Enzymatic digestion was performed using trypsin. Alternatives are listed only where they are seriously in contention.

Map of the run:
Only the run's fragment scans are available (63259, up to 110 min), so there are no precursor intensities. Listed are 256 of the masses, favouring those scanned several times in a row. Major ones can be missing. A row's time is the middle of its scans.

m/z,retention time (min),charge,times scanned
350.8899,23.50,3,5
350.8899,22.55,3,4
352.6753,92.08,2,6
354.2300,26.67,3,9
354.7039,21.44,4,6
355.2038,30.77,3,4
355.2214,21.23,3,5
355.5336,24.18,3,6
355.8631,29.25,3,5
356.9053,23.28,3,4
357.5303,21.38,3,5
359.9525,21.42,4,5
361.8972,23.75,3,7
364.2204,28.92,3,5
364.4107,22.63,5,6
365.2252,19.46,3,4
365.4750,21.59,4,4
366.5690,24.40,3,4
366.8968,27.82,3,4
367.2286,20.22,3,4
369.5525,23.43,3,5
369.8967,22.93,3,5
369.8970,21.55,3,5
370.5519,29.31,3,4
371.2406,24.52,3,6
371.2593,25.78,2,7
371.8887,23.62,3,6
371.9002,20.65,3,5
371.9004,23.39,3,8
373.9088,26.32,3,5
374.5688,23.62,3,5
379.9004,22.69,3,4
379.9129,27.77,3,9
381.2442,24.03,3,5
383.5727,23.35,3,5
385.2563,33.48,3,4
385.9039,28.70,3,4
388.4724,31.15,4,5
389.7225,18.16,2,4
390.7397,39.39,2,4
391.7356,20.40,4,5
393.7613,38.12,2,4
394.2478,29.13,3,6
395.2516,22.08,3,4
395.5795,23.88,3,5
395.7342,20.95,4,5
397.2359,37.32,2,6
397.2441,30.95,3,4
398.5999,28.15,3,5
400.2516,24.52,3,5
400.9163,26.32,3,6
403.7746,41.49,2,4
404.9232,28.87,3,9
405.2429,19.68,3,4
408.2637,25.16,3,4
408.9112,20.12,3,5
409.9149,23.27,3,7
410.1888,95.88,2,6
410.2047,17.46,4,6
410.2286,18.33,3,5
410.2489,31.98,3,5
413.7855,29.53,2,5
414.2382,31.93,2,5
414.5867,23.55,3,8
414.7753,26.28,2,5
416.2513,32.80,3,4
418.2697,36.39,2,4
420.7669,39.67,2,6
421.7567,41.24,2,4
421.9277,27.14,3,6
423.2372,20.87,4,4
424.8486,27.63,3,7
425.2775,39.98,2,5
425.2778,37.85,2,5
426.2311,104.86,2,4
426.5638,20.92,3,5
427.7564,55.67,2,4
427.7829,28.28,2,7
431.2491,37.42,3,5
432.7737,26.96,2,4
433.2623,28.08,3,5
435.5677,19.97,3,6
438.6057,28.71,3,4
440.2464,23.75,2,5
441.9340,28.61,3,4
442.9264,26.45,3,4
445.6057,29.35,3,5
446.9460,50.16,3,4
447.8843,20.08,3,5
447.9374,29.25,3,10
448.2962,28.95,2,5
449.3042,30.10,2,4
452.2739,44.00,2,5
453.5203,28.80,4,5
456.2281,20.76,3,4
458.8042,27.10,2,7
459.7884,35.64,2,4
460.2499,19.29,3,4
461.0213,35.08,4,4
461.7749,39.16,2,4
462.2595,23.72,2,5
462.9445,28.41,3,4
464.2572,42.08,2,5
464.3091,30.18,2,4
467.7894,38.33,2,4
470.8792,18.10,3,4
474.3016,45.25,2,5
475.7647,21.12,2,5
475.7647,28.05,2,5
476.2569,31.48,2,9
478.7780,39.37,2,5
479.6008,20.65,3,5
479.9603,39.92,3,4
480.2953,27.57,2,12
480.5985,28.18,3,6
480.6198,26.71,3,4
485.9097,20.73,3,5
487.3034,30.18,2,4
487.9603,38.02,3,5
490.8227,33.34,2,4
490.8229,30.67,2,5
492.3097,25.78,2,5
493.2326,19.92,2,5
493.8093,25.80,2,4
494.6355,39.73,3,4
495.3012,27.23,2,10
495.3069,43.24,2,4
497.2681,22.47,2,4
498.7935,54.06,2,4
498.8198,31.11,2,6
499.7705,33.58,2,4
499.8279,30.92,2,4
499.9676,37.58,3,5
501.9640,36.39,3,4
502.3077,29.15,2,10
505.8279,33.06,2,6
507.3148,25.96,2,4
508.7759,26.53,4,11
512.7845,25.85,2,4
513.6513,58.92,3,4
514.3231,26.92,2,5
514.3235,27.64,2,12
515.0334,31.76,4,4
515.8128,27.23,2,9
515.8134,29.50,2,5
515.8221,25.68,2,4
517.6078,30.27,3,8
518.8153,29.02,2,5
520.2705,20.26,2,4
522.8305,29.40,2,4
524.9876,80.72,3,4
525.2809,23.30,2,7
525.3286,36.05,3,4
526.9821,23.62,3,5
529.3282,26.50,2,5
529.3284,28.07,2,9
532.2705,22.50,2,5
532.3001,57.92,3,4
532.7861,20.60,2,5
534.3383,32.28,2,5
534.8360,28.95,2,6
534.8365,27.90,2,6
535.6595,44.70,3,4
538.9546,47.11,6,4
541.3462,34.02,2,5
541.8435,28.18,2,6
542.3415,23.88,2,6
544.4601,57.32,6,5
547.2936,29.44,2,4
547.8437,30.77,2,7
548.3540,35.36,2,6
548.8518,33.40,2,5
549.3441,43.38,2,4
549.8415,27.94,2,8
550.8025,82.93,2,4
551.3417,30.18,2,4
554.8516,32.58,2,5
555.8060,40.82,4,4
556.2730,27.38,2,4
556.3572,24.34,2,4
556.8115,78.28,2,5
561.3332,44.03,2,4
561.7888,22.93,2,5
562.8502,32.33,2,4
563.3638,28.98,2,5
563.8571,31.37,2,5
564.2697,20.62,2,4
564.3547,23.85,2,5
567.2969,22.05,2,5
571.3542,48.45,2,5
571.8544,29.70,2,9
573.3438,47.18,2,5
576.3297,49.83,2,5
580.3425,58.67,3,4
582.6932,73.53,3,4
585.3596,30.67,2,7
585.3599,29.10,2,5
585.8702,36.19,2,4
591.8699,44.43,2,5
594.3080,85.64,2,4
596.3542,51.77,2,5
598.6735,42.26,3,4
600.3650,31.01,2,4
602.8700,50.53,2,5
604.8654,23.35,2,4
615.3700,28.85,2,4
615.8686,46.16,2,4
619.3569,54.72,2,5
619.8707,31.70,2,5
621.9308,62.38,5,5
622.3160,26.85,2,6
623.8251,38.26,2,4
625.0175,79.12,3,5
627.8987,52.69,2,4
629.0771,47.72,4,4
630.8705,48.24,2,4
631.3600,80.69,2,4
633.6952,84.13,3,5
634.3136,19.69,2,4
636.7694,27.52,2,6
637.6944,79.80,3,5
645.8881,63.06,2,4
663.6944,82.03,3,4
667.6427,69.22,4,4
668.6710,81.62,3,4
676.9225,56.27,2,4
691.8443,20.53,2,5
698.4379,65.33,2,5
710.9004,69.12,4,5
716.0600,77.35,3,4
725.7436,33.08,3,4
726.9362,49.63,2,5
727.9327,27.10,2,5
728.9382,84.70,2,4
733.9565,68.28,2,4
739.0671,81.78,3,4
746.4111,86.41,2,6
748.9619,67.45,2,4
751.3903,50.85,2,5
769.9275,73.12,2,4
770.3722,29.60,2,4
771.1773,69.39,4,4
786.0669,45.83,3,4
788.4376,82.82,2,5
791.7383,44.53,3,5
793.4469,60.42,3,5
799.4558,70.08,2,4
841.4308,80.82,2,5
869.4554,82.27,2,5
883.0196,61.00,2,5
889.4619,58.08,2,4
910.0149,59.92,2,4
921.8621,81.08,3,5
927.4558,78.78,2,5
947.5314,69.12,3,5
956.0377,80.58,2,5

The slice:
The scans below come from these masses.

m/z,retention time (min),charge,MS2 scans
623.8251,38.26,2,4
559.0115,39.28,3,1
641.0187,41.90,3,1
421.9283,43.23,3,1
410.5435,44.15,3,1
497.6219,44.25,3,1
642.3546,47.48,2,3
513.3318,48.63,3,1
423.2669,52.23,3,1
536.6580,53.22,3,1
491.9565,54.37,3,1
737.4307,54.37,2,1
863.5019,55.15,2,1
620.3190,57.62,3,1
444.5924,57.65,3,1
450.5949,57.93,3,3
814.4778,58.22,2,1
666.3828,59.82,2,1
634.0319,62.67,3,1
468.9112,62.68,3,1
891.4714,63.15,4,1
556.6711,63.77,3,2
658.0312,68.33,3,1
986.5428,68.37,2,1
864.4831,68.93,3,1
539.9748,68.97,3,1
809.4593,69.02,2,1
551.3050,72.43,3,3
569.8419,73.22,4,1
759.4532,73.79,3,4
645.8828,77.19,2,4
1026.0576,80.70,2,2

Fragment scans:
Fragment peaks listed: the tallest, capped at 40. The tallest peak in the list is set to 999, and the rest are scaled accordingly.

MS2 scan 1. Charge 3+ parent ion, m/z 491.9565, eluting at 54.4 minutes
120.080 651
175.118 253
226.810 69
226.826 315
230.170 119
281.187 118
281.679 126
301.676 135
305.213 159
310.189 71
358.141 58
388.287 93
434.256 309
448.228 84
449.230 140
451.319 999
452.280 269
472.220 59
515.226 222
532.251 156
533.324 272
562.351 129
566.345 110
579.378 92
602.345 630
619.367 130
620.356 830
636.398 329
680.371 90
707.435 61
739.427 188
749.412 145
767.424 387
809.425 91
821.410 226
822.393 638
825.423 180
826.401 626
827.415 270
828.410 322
Sequence: (tmtpro)-EVSFAGQK(tmtpro)
Probability correct: 99%
Fragment annotation:
imm F 120.080
y2-NH3++ 281.679
cleaved tag 305.213
y3-NH3++ 310.189
b1 434.256
y1 451.319
b2 533.324
y2-NH3 562.351
y2 579.378
b3-H2O 602.345
y3-NH3 619.367
b3 620.356
y3 636.398
y4 707.435
a4 739.427
b4-H2O 749.412
b4 767.424

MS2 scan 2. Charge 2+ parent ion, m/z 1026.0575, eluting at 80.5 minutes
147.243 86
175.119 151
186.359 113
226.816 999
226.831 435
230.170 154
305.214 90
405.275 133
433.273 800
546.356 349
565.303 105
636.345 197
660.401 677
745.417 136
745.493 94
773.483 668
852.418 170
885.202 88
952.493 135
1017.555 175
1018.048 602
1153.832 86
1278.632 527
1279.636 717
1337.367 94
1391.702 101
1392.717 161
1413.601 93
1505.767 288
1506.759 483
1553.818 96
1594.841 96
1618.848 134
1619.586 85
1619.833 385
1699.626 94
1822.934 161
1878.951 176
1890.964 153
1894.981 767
Sequence: (tmtpro)-QINLPTEVSEAIYNR
Probability correct: 99%
Fragment annotation:
y1 175.119
cleaved tag 305.214
a1 405.275
b1 433.273
b2 546.356
y4 565.303
y5 636.345
b3 660.401
a4 745.493
b4 773.483
y7 852.418
prec-NH3++ 1017.555
y11 1278.632
y11 13C 1279.636
y12 1391.702
y13 1505.767
y13 13C 1506.759
y14 1618.848

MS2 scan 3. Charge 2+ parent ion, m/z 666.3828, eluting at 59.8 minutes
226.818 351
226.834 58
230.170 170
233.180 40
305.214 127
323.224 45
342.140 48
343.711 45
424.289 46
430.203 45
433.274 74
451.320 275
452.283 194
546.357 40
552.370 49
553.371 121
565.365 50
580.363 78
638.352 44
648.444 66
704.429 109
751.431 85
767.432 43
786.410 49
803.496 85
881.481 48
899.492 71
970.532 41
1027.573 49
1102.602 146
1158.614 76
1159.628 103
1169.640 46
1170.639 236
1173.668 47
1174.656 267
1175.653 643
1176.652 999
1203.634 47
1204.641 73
Sequence: (tmtpro)-GALSAVVAD(-h2o)SR
Probability correct: 25%
Could also be: (tmtpro)-GALSAVVADS(-h2o)R - 15%
Fragment annotation (top candidate):
cleaved tag 305.214
y3-NH3 342.140
y4 430.203
b2 433.274
b3 546.357
b5 704.429
y8 786.410
b6 803.496
y9-H2O 881.481
y9 899.492
y10 970.532

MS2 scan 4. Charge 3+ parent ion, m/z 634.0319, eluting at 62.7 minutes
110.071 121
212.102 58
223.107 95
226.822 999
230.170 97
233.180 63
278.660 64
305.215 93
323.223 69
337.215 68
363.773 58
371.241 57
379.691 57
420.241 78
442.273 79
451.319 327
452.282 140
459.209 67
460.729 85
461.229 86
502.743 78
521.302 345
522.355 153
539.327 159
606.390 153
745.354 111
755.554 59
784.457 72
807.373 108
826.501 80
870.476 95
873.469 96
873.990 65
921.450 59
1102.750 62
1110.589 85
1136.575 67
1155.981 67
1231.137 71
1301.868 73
Sequence: no peptide assigned

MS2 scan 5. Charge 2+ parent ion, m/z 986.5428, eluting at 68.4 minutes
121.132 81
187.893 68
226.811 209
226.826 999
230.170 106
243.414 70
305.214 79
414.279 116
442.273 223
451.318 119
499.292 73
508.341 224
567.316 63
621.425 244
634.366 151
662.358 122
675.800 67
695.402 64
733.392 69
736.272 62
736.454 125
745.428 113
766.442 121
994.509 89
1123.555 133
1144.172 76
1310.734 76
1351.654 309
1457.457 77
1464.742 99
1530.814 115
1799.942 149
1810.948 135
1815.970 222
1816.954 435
Sequence: (tmtpro)-HGYAFNELDLGK(tmtpro)
Probability correct: 99%
Fragment annotation:
cleaved tag 305.214
a1 414.279
b1 442.273
y1 451.318
b2 499.292
y2 508.341
y3 621.425
a3 634.366
b3 662.358
b4 733.392
y4 736.454
b6 994.509
b7 1123.555
y9 1310.734
b9 1351.654
b10 1464.742
y11 1530.814

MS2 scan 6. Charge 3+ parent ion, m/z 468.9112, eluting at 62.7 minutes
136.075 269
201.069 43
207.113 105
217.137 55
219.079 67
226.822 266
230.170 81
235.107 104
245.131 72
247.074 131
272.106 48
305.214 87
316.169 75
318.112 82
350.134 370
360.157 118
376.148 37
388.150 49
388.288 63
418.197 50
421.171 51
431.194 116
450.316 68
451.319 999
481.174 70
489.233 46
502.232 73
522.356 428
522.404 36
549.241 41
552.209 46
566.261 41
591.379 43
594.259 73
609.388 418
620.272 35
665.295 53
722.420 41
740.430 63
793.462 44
Sequence: YADMLAMSAK(tmtpro)
Probability correct: 99%
Fragment annotation:
imm Y 136.075
internal-MS-H2O 201.069
a2 207.113
internal-ML-CO 217.137
internal-MS 219.079
b2 235.107
internal-ML 245.131
internal-DM 247.074
cleaved tag 305.214
internal-MLA 316.169
internal-ADM 318.112
b3 350.134
internal-DML 360.157
internal-ADML 431.194
y1 451.319
b4 481.174
y2 522.356
a5 566.261
y3-H2O 591.379
b5 594.259
y3 609.388
b6 665.295
y4-H2O 722.420
y4 740.430
y5-H2O 793.462

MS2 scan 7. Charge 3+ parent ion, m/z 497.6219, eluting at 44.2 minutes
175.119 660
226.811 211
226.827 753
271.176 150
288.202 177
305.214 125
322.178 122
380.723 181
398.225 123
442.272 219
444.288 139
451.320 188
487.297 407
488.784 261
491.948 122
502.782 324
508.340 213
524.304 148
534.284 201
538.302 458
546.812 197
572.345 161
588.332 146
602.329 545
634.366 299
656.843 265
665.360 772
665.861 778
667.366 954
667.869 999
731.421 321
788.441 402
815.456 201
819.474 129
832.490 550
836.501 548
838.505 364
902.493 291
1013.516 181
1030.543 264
Sequence: (tmtpro)-RQNGPFAQIR
Probability correct: 99%
Fragment annotation:
y1 175.119
y2-NH3 271.176
y2 288.202
cleaved tag 305.214
b4++ 380.723
y4 487.297
prec-NH3+++ 491.948
b6++ 502.782
b7++ 538.302
b2-NH3 572.345
b8++ 602.329
y5 634.366
y6 731.421
y7 788.441
y8 902.493
y9-NH3 1013.516
y9 1030.543

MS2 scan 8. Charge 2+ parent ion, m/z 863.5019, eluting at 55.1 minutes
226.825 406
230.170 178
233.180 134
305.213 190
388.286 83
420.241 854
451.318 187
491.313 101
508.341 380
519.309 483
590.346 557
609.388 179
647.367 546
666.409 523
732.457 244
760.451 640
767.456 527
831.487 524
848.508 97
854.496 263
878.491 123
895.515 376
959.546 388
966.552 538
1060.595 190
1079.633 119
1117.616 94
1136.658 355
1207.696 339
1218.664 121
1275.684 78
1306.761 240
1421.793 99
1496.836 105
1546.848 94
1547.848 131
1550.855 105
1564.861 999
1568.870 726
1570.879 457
Sequence: (tmtpro)-DVAGLAQTGTGK(tmtpro)
Probability correct: 99%
Fragment annotation:
cleaved tag 305.213
b1 420.241
y1 451.318
a2 491.313
y2 508.341
b2 519.309
b3 590.346
y3 609.388
b4 647.367
y4 666.409
a5 732.457
b5 760.451
y5 767.456
b6 831.487
prec-H2O++ 854.496
y6-NH3 878.491
y6 895.515
b7 959.546
y7 966.552
b8 1060.595
y8 1079.633
b9 1117.616
y9 1136.658
y10 1207.696
b10 1218.664
b11 1275.684
y11 1306.761

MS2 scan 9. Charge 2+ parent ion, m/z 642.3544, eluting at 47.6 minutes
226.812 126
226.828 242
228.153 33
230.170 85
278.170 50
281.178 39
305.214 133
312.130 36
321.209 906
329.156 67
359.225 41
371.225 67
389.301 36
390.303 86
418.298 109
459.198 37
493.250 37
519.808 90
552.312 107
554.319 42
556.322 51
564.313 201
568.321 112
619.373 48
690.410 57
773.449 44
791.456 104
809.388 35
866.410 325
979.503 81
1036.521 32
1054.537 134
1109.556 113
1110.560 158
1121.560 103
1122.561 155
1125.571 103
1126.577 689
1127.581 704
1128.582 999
Sequence: (tmtpro)-IGGSATFNGR
Probability correct: 90%
Fragment annotation:
cleaved tag 305.214
y3-NH3 329.156
a1 390.303
b1 418.298
y4 493.250
b4 619.373
b5 690.410
b6-H2O 773.449
b6 791.456
y8 809.388
y9 866.410

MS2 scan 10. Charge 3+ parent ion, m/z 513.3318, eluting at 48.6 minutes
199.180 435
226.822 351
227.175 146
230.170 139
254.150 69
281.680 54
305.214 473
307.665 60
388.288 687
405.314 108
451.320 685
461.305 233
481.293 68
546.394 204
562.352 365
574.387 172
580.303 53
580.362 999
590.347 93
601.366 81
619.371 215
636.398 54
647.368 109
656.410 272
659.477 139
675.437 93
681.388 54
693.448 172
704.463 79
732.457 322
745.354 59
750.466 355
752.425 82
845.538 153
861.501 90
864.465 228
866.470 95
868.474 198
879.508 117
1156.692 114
Sequence: ILK(tmtpro)EGIEK(tmtpro)
Probability correct: 99%
Fragment annotation:
a2 199.180
b2 227.175
y2-H2O++ 281.680
cleaved tag 305.214
y1 451.320
internal-LK(tmtpro) 546.394
y2-H2O 562.352
y2 580.362
internal-K(tmtpro)EG-H2O 601.366
internal-K(tmtpro)EG 619.371
y6++ 656.410
b3 659.477
y3-H2O 675.437
y3 693.448
y4-H2O 732.457
y4 750.466
b5 845.538
y5-H2O 861.501
y5 879.508

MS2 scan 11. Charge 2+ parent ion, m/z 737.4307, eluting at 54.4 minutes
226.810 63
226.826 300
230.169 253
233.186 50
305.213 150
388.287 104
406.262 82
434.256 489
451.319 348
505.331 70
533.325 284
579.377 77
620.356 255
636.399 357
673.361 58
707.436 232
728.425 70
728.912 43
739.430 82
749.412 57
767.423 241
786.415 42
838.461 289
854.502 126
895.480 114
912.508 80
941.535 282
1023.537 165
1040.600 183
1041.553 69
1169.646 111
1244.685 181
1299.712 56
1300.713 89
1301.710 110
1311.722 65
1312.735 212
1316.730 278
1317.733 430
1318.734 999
Same neutral mass as scan 1, at another charge and at about the same time. Shared peaks include scan 1's b1, b2, b3, b4, y1, y2, y3 and y4.
Sequence: (tmtpro)-EVSFAGQK(tmtpro)
Probability correct: 99%
Fragment annotation:
cleaved tag 305.213
a1 406.262
b1 434.256
y1 451.319
a2 505.331
b2 533.325
y2 579.377
b3 620.356
y3 636.399
y4 707.436
prec-H2O++ 728.425
prec-NH3++ 728.912
a4 739.430
b4-H2O 749.412
b4 767.423
b5 838.461
y5 854.502
b6 895.480
y6 941.535
b7 1023.537
y7 1040.600

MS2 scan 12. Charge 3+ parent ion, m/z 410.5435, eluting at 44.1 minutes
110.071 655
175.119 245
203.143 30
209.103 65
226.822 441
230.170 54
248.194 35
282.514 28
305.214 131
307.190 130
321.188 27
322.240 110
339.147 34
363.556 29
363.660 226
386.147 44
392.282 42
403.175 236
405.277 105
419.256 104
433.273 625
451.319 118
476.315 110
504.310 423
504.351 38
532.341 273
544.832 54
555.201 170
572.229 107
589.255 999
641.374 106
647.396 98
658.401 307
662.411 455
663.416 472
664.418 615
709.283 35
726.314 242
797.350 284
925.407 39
Sequence: (tmtpro)-QAHWN(-nh3)MR
Probability correct: 70%
Fragment annotation:
imm H 110.071
y1 175.119
internal-AH 209.103
cleaved tag 305.214
b3++ 321.188
y5++ 363.660
y3-NH3 386.147
y3 403.175
a1 405.277
b1 433.273
a2 476.315
b2 504.310
y4-NH3 572.229
y4 589.255
b3 641.374
y5-NH3 709.283
y5 726.314
y6 797.350

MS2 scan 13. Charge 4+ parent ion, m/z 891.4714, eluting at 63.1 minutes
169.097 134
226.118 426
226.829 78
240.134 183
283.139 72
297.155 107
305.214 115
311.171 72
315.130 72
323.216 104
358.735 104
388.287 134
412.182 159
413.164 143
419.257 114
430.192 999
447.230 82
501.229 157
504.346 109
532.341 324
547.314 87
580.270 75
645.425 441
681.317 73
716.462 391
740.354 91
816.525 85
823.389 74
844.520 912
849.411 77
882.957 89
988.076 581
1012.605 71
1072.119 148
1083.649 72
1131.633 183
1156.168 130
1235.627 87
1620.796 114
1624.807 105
Sequence: (tmtpro)-NLLAQPAAGTTEAK(tmtpro)PAPAPQADTPAAAPQGE
Probability correct: 90%
Fragment annotation:
internal-PA 169.097
internal-QP 226.118
internal-PAA 240.134
internal-PQG 283.139
internal-AQP 297.155
cleaved tag 305.214
internal-PAAA 311.171
y3-H2O 315.130
y4-H2O 412.182
y4-NH3 413.164
b1 419.257
y4 430.192
y5 501.229
a2 504.346
b2 532.341
internal-PAPQAD 580.270
b3 645.425
b4 716.462
y8 740.354
a5 816.525
y9-H2O 823.389
b5 844.520
b14++ 988.076
b7 1012.605
b16++ 1072.119
b8 1083.649
b18++ 1156.168

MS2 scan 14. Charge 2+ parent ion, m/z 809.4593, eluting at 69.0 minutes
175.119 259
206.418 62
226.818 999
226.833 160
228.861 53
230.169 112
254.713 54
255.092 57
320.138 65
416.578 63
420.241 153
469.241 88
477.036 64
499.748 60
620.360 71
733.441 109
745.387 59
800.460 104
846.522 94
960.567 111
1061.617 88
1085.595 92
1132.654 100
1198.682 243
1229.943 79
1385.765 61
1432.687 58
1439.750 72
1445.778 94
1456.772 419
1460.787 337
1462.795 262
Sequence: (tmtpro)-DLSLINTAPVDR
Probability correct: 99%
Fragment annotation:
y1 175.119
b1 420.241
y4-NH3 469.241
b3 620.360
b4 733.441
prec-H2O++ 800.460
b5 846.522
b6 960.567
b7 1061.617
y10 1085.595
b8 1132.654
y11 1198.682

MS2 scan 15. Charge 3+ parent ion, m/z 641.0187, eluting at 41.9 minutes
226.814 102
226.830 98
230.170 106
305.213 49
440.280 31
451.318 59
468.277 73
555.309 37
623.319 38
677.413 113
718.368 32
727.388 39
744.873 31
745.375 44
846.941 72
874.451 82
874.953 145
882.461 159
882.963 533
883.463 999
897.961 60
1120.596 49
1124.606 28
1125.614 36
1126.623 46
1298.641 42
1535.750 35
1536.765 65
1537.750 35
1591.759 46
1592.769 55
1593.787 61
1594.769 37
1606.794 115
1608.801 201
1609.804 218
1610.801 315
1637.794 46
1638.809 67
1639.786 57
Sequence: (tmtpro)-YSYNNAARPEK(tmtpro)
Probability correct: 90%
Fragment annotation:
cleaved tag 305.213
a1 440.280
y1 451.318
b1 468.277
b2 555.309
y3 677.413
b3 718.368
y10++ 727.388

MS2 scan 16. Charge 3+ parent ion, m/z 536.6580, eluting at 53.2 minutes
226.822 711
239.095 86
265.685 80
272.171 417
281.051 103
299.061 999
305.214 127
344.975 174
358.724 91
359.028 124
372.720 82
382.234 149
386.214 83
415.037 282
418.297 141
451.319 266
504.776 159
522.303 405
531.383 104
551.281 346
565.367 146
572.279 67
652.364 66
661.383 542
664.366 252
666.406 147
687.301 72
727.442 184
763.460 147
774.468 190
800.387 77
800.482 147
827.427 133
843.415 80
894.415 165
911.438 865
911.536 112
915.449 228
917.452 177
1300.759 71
Sequence: (tmtpro)-VEAGIAPTNK(tmtpro)
Probability correct: 99%
Fragment annotation:
cleaved tag 305.214
y4++ 382.234
y1 451.319
y2 565.367
b4 661.383
y3 666.406
y4 763.460
b5 774.468

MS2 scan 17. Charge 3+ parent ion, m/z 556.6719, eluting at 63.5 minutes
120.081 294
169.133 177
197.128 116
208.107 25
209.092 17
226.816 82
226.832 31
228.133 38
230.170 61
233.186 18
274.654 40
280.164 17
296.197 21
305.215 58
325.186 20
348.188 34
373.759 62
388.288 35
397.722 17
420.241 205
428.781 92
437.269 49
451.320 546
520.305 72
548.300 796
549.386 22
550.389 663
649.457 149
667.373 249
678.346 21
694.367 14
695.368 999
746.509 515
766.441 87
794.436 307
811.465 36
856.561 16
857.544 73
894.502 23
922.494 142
Sequence: (tmtpro)-DQFVQPVVK(tmtpro)
Probability correct: 99%
Fragment annotation:
imm F 120.081
internal-PV-CO 169.133
internal-PV 197.128
internal-VQ 228.133
internal-PVV 296.197
cleaved tag 305.215
internal-VQP 325.186
y4++ 373.759
b1 420.241
y1 451.320
a2 520.305
b2 548.300
y2 550.389
y3 649.457
a3 667.373
b3-NH3 678.346
b3 695.368
y4 746.509
a4 766.441
b4 794.436
y5-NH3 857.544
a5 894.502
b5 922.494

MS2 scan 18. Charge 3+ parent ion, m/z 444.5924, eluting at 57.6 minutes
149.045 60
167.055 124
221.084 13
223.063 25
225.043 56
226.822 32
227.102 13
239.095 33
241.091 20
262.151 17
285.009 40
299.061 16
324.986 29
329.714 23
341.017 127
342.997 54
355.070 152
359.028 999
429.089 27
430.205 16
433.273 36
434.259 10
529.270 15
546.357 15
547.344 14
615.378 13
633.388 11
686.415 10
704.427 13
Sequence: (tmtpro)-GALSAVVAD(-h2o)SR
Probability correct: 35%
Fragment annotation:
y2 262.151
y4 430.205
b2 433.273
y5 529.270
b3 546.357
b4-H2O 615.378
b4 633.388
b5-H2O 686.415
b5 704.427

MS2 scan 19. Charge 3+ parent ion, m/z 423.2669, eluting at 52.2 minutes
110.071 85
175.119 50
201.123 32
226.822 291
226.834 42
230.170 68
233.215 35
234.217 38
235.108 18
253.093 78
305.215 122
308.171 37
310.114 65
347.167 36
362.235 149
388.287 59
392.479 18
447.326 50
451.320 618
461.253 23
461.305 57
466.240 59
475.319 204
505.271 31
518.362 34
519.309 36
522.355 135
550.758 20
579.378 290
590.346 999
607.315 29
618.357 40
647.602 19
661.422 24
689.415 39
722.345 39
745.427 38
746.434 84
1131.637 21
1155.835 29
Sequence: (tmtpro)-GIDVGAK(tmtpro)
Probability correct: 99%
Fragment annotation:
y4+++ 226.822
cleaved tag 305.215
b1 362.235
a2 447.326
y1 451.320
b2 475.319
y2 522.355
y3 579.378
b3 590.346
y4-NH3 661.422
b4 689.415
b5 746.434

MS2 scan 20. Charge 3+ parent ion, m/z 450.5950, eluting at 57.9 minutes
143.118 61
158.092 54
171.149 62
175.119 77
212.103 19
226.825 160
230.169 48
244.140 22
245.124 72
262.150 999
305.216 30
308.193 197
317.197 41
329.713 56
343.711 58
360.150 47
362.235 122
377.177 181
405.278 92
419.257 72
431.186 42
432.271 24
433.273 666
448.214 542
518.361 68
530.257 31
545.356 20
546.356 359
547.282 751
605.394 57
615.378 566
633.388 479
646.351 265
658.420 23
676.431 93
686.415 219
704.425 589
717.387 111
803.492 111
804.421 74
Sequence: (tmtpro)-GALSAVVADSR
Probability correct: 99%
Fragment annotation:
y1-NH3 158.092
y1 175.119
y2-H2O 244.140
y2-NH3 245.124
y2 262.150
cleaved tag 305.216
y3-NH3 360.150
b1 362.235
y3 377.177
a2 405.278
y4-NH3 431.186
b2 433.273
y4 448.214
a3 518.361
y5-NH3 530.257
b3 546.356
y5 547.282
a4 605.394
b4-H2O 615.378
b4 633.388
y6 646.351
a5 676.431
b5-H2O 686.415
b5 704.425
y7 717.387
b6 803.492
y8 804.421

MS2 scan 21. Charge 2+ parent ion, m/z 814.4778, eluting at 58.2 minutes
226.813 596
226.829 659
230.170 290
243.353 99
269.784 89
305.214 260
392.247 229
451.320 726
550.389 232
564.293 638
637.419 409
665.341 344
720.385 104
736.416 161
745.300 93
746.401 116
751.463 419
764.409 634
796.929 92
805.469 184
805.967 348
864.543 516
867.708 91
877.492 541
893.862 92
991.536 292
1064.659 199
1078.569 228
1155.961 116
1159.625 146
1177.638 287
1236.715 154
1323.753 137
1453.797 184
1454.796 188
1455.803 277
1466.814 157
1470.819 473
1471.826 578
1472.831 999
Sequence: (tmtpro)-SGDTVLNSVK(tmtpro)
Probability correct: 99%
Fragment annotation:
cleaved tag 305.214
b1 392.247
y1 451.320
y2 550.389
b3 564.293
y3 637.419
b4 665.341
a5 736.416
b5-H2O 746.401
y4 751.463
b5 764.409
prec-H2O++ 805.469
prec-NH3++ 805.967
y5 864.543
b6 877.492
b7 991.536
y7 1064.659
b8 1078.569
b9-H2O 1159.625
b9 1177.638
y9 1236.715

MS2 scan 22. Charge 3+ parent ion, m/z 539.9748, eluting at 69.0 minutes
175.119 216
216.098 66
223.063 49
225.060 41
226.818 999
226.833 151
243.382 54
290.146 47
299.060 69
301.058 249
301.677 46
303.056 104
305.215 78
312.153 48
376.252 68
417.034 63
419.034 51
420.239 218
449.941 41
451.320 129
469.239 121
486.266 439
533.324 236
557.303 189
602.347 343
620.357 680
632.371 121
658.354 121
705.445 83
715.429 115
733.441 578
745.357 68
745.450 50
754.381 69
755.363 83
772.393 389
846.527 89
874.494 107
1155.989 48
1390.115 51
Same neutral mass as scan 14, in a different charge state and at about the same time. Shared peaks include that scan's b1, b3, b4, b5 and y1.
Sequence: (tmtpro)-DLSLINTAPVDR
Probability correct: 99%
Fragment annotation:
y1 175.119
internal-NT 216.098
y2 290.146
cleaved tag 305.215
internal-PVD 312.153
b1 420.239
y4-NH3 469.239
y4 486.266
b2 533.324
y5 557.303
b3-H2O 602.347
b3 620.357
y6 658.354
a4 705.445
b4-H2O 715.429
b4 733.441
y7-H2O 754.381
y7-NH3 755.363
y7 772.393
b5 846.527

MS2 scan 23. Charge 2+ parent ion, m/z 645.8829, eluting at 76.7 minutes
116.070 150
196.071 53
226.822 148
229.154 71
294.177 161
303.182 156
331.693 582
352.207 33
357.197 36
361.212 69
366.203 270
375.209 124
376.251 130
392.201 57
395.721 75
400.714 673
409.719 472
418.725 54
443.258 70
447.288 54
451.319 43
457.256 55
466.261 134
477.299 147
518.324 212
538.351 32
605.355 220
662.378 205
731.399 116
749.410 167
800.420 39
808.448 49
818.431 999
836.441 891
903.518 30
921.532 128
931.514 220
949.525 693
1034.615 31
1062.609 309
Sequence: (tmtpro)-ATQGSSLLIP
Probability correct: 99%
Fragment annotation:
y1 116.070
y2 229.154
b1 376.251
b2 477.299
b3 605.355
b4 662.378
b5-H2O 731.399
b5 749.410
a6 808.448
b6-H2O 818.431
b6 836.441
a7 921.532
b7-H2O 931.514
b7 949.525
a8 1034.615
b8 1062.609

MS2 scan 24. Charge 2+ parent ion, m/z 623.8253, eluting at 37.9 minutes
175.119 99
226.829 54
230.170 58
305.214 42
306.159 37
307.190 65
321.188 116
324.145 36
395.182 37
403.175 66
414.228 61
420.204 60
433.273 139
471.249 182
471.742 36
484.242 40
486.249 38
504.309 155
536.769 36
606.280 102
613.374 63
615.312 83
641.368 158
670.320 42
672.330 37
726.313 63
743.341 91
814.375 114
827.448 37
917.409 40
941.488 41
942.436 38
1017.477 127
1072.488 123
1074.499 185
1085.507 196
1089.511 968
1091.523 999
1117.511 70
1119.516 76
Sequence: (tmtpro)-QAHWNMR
Probability correct: 99%
Fragment annotation:
y1 175.119
cleaved tag 305.214
y2 306.159
internal-AHW 395.182
y3-NH3 403.175
b4++ 414.228
y3 420.204
b1 433.273
b5++ 471.249
b2 504.309
b6++ 536.769
y4 606.280
a3 613.374
prec-NH3++ 615.312
b3 641.368
y5-NH3 726.313
y5 743.341
y6 814.375
b4 827.448
b5 941.488

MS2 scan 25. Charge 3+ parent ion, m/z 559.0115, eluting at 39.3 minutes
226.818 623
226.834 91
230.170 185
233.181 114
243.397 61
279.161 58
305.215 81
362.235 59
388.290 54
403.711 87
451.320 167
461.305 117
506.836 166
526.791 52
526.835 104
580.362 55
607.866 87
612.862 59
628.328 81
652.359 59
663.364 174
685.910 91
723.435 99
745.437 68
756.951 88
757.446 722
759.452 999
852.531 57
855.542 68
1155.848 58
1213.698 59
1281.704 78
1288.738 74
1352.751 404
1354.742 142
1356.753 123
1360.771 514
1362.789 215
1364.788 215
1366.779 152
Sequence: (tmtpro)-GVSDK(tmtpro)EK(tmtpro)
Probability correct: 90%
Fragment annotation:
cleaved tag 305.215
b1 362.235
y1 451.320
b2 461.305
y3++ 506.836
y2 580.362
y5++ 607.866
b6++ 612.862
b4 663.364

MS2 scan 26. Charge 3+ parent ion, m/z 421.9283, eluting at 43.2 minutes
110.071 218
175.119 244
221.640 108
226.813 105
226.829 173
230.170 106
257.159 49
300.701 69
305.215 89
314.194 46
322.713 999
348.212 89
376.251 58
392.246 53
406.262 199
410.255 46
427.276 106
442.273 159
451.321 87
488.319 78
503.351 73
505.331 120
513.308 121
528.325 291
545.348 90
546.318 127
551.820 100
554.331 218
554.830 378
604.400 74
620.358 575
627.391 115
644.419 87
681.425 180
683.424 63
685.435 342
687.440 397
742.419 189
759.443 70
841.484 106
Sequence: (tmtpro)-TVDVTIRR
Probability correct: 99%
Fragment annotation:
y1 175.119
cleaved tag 305.215
y2-NH3 314.194
y5++ 322.713
b1 406.262
y3-NH3 427.276
b2 505.331
y4-NH3 528.325
y4 545.348
b3 620.358
y5-NH3 627.391
y5 644.419
y6-NH3 742.419
y6 759.443
y7-NH3 841.484

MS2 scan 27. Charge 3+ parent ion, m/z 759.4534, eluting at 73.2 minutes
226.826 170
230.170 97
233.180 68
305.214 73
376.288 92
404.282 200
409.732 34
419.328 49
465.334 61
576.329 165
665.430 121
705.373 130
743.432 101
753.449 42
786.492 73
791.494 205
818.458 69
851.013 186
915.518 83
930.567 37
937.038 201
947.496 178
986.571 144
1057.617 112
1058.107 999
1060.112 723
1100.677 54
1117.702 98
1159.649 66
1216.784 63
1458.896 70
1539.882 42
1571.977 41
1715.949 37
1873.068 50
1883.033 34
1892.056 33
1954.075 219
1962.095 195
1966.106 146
Sequence: (tmtpro)-VGDEIEIIGIRPTQK(tmtpro)
Probability correct: 90%
Fragment annotation:
cleaved tag 305.214
a1 376.288
b1 404.282
b3 576.329
y9++ 665.430
b4 705.373
prec-H2O+++ 753.449
y11++ 786.492
b5 818.458
y12++ 851.013
y14++ 937.038
b6 947.496
y10 1458.896
y11 1571.977
y14 1873.068

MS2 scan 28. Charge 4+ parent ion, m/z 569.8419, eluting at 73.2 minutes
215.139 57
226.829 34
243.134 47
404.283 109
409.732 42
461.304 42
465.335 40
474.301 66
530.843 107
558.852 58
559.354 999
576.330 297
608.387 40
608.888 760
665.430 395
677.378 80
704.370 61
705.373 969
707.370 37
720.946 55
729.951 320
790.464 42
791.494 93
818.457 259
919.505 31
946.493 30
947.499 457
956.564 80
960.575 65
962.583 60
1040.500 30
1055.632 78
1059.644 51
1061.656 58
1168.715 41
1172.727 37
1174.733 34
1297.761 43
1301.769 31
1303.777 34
The same neutral mass as scan 27, at another charge and at about the same time. The peaks in common include scan 27's b1, b3, b4, b5, b6 and y9++.
Sequence: (tmtpro)-VGDEIEIIGIRPTQK(tmtpro)
Probability correct: 99%
Fragment annotation:
internal-EI-CO 215.139
internal-EI 243.134
b1 404.283
b2 461.304
b3 576.330
y8++ 608.888
y9++ 665.430
a4 677.378
b4 705.373
y10-H2O++ 720.946
y10++ 729.951
a5 790.464
b5 818.457
a6 919.505
b6 947.499

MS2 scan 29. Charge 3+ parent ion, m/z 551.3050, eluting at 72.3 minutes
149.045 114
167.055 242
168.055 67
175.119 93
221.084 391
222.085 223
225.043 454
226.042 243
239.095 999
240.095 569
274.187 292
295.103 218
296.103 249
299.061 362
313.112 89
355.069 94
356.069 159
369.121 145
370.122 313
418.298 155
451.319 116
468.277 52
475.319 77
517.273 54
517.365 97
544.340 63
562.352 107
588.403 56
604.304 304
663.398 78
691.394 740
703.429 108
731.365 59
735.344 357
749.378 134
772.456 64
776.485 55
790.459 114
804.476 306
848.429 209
Sequence: (tmtpro)-LGSEILMSQDVR
Probability correct: 99%
Fragment annotation:
y1 175.119
y2 274.187
b1 418.298
b2 475.319
y4 517.273
b3-H2O 544.340
b3 562.352
y5 604.304
a4 663.398
b4 691.394
y6 735.344
a5 776.485
b5 804.476
y7 848.429

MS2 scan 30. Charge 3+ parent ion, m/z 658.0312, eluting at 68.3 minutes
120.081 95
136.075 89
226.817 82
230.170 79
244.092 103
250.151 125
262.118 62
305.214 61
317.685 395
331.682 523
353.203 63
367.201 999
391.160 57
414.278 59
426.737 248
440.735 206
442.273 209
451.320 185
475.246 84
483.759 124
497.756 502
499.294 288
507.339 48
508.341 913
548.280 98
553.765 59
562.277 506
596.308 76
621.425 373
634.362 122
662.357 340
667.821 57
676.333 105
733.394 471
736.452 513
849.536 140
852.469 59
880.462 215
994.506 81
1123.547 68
The same neutral mass as scan 5, in a different charge state and at about the same time. Recurring here: that scan's b3, b4, b6, b7, y1, y2, y3 and y4.
Sequence: (tmtpro)-HGYAFNELDLGK(tmtpro)
Probability correct: 99%
Fragment annotation:
imm F 120.081
imm Y 136.075
internal-NE 244.092
b2++ 250.151
internal-FN 262.118
cleaved tag 305.214
b3++ 331.682
b4++ 367.201
internal-FNE 391.160
a1 414.278
b5++ 440.735
b1 442.273
y1 451.320
b6++ 497.756
b2 499.294
y2 508.341
b7-NH3++ 553.765
b7++ 562.277
y3 621.425
a3 634.362
b3 662.357
b9-NH3++ 667.821
b9++ 676.333
b4 733.394
y4 736.452
y5 849.536
a5 852.469
b5 880.462
b6 994.506
b7 1123.547

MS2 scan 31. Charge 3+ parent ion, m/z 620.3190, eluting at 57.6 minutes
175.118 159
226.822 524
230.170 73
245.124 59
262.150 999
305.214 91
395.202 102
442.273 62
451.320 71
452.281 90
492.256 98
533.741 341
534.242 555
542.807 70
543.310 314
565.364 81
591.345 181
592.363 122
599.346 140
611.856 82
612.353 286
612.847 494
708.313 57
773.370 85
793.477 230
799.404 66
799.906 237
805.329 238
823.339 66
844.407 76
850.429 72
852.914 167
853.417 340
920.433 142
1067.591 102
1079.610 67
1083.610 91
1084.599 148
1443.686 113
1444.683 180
Sequence: (tmtpro)-FLIDSRDTETDSR
Probability correct: 99%
Fragment annotation:
y1 175.118
y2-NH3 245.124
y2 262.150
cleaved tag 305.214
b1 452.281
y9++ 533.741
b2 565.364
y6 708.313
b4 793.477
b11++ 799.404
y7-H2O 805.329
y7 823.339

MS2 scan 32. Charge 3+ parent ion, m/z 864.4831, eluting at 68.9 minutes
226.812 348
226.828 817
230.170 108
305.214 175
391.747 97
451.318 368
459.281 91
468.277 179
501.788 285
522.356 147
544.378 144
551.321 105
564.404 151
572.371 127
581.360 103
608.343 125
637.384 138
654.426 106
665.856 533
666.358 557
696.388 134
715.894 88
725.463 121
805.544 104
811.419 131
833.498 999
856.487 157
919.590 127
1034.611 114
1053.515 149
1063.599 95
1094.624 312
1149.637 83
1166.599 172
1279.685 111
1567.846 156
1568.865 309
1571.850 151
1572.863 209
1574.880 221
Sequence: (tmtpro)-VHLAGYGVNDVVTEPVDAK(tmtpro)
Probability correct: 99%
Fragment annotation:
cleaved tag 305.214
b5++ 391.747
y1 451.318
b7++ 501.788
y2 522.356
b8++ 551.321
b9++ 608.343
y3 637.384
b3 654.426
b10++ 665.856
b10++ 13C 666.358
b4 725.463
y5 833.498
y7 1063.599
y12-H2O 1571.850
y12-H2O 13C 1572.863

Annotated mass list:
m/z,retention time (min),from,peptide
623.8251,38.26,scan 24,(tmtpro)-QAHWNMR
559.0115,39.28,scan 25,(tmtpro)-GVSDK(tmtpro)EK(tmtpro)
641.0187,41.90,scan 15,(tmtpro)-YSYNNAARPEK(tmtpro)
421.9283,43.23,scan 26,(tmtpro)-TVDVTIRR
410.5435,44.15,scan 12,(tmtpro)-QAHWN(-nh3)MR (uncertain)
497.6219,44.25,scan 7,(tmtpro)-RQNGPFAQIR
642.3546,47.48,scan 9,(tmtpro)-IGGSATFNGR
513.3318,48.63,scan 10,ILK(tmtpro)EGIEK(tmtpro)
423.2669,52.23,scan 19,(tmtpro)-GIDVGAK(tmtpro)
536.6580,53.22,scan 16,(tmtpro)-VEAGIAPTNK(tmtpro)
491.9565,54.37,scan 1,(tmtpro)-EVSFAGQK(tmtpro)
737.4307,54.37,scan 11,(tmtpro)-EVSFAGQK(tmtpro)
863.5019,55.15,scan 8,(tmtpro)-DVAGLAQTGTGK(tmtpro)
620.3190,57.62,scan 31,(tmtpro)-FLIDSRDTETDSR
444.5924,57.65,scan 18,(tmtpro)-GALSAVVAD(-h2o)SR (only a guess)
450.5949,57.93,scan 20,(tmtpro)-GALSAVVADSR
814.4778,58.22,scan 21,(tmtpro)-SGDTVLNSVK(tmtpro)
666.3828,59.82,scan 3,(tmtpro)-GALSAVVAD(-h2o)SR (only a guess)
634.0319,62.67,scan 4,no label
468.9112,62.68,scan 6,YADMLAMSAK(tmtpro)
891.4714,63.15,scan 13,(tmtpro)-NLLAQPAAGTTEAK(tmtpro)PAPAPQADTPAAAPQGE
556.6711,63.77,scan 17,(tmtpro)-DQFVQPVVK(tmtpro)
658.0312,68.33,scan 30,(tmtpro)-HGYAFNELDLGK(tmtpro)
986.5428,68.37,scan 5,(tmtpro)-HGYAFNELDLGK(tmtpro)
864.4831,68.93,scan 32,(tmtpro)-VHLAGYGVNDVVTEPVDAK(tmtpro)
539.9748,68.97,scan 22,(tmtpro)-DLSLINTAPVDR
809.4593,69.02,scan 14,(tmtpro)-DLSLINTAPVDR
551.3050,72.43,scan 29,(tmtpro)-LGSEILMSQDVR
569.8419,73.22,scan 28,(tmtpro)-VGDEIEIIGIRPTQK(tmtpro)
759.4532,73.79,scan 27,(tmtpro)-VGDEIEIIGIRPTQK(tmtpro)
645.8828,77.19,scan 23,(tmtpro)-ATQGSSLLIP
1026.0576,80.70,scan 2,(tmtpro)-QINLPTEVSEAIYNR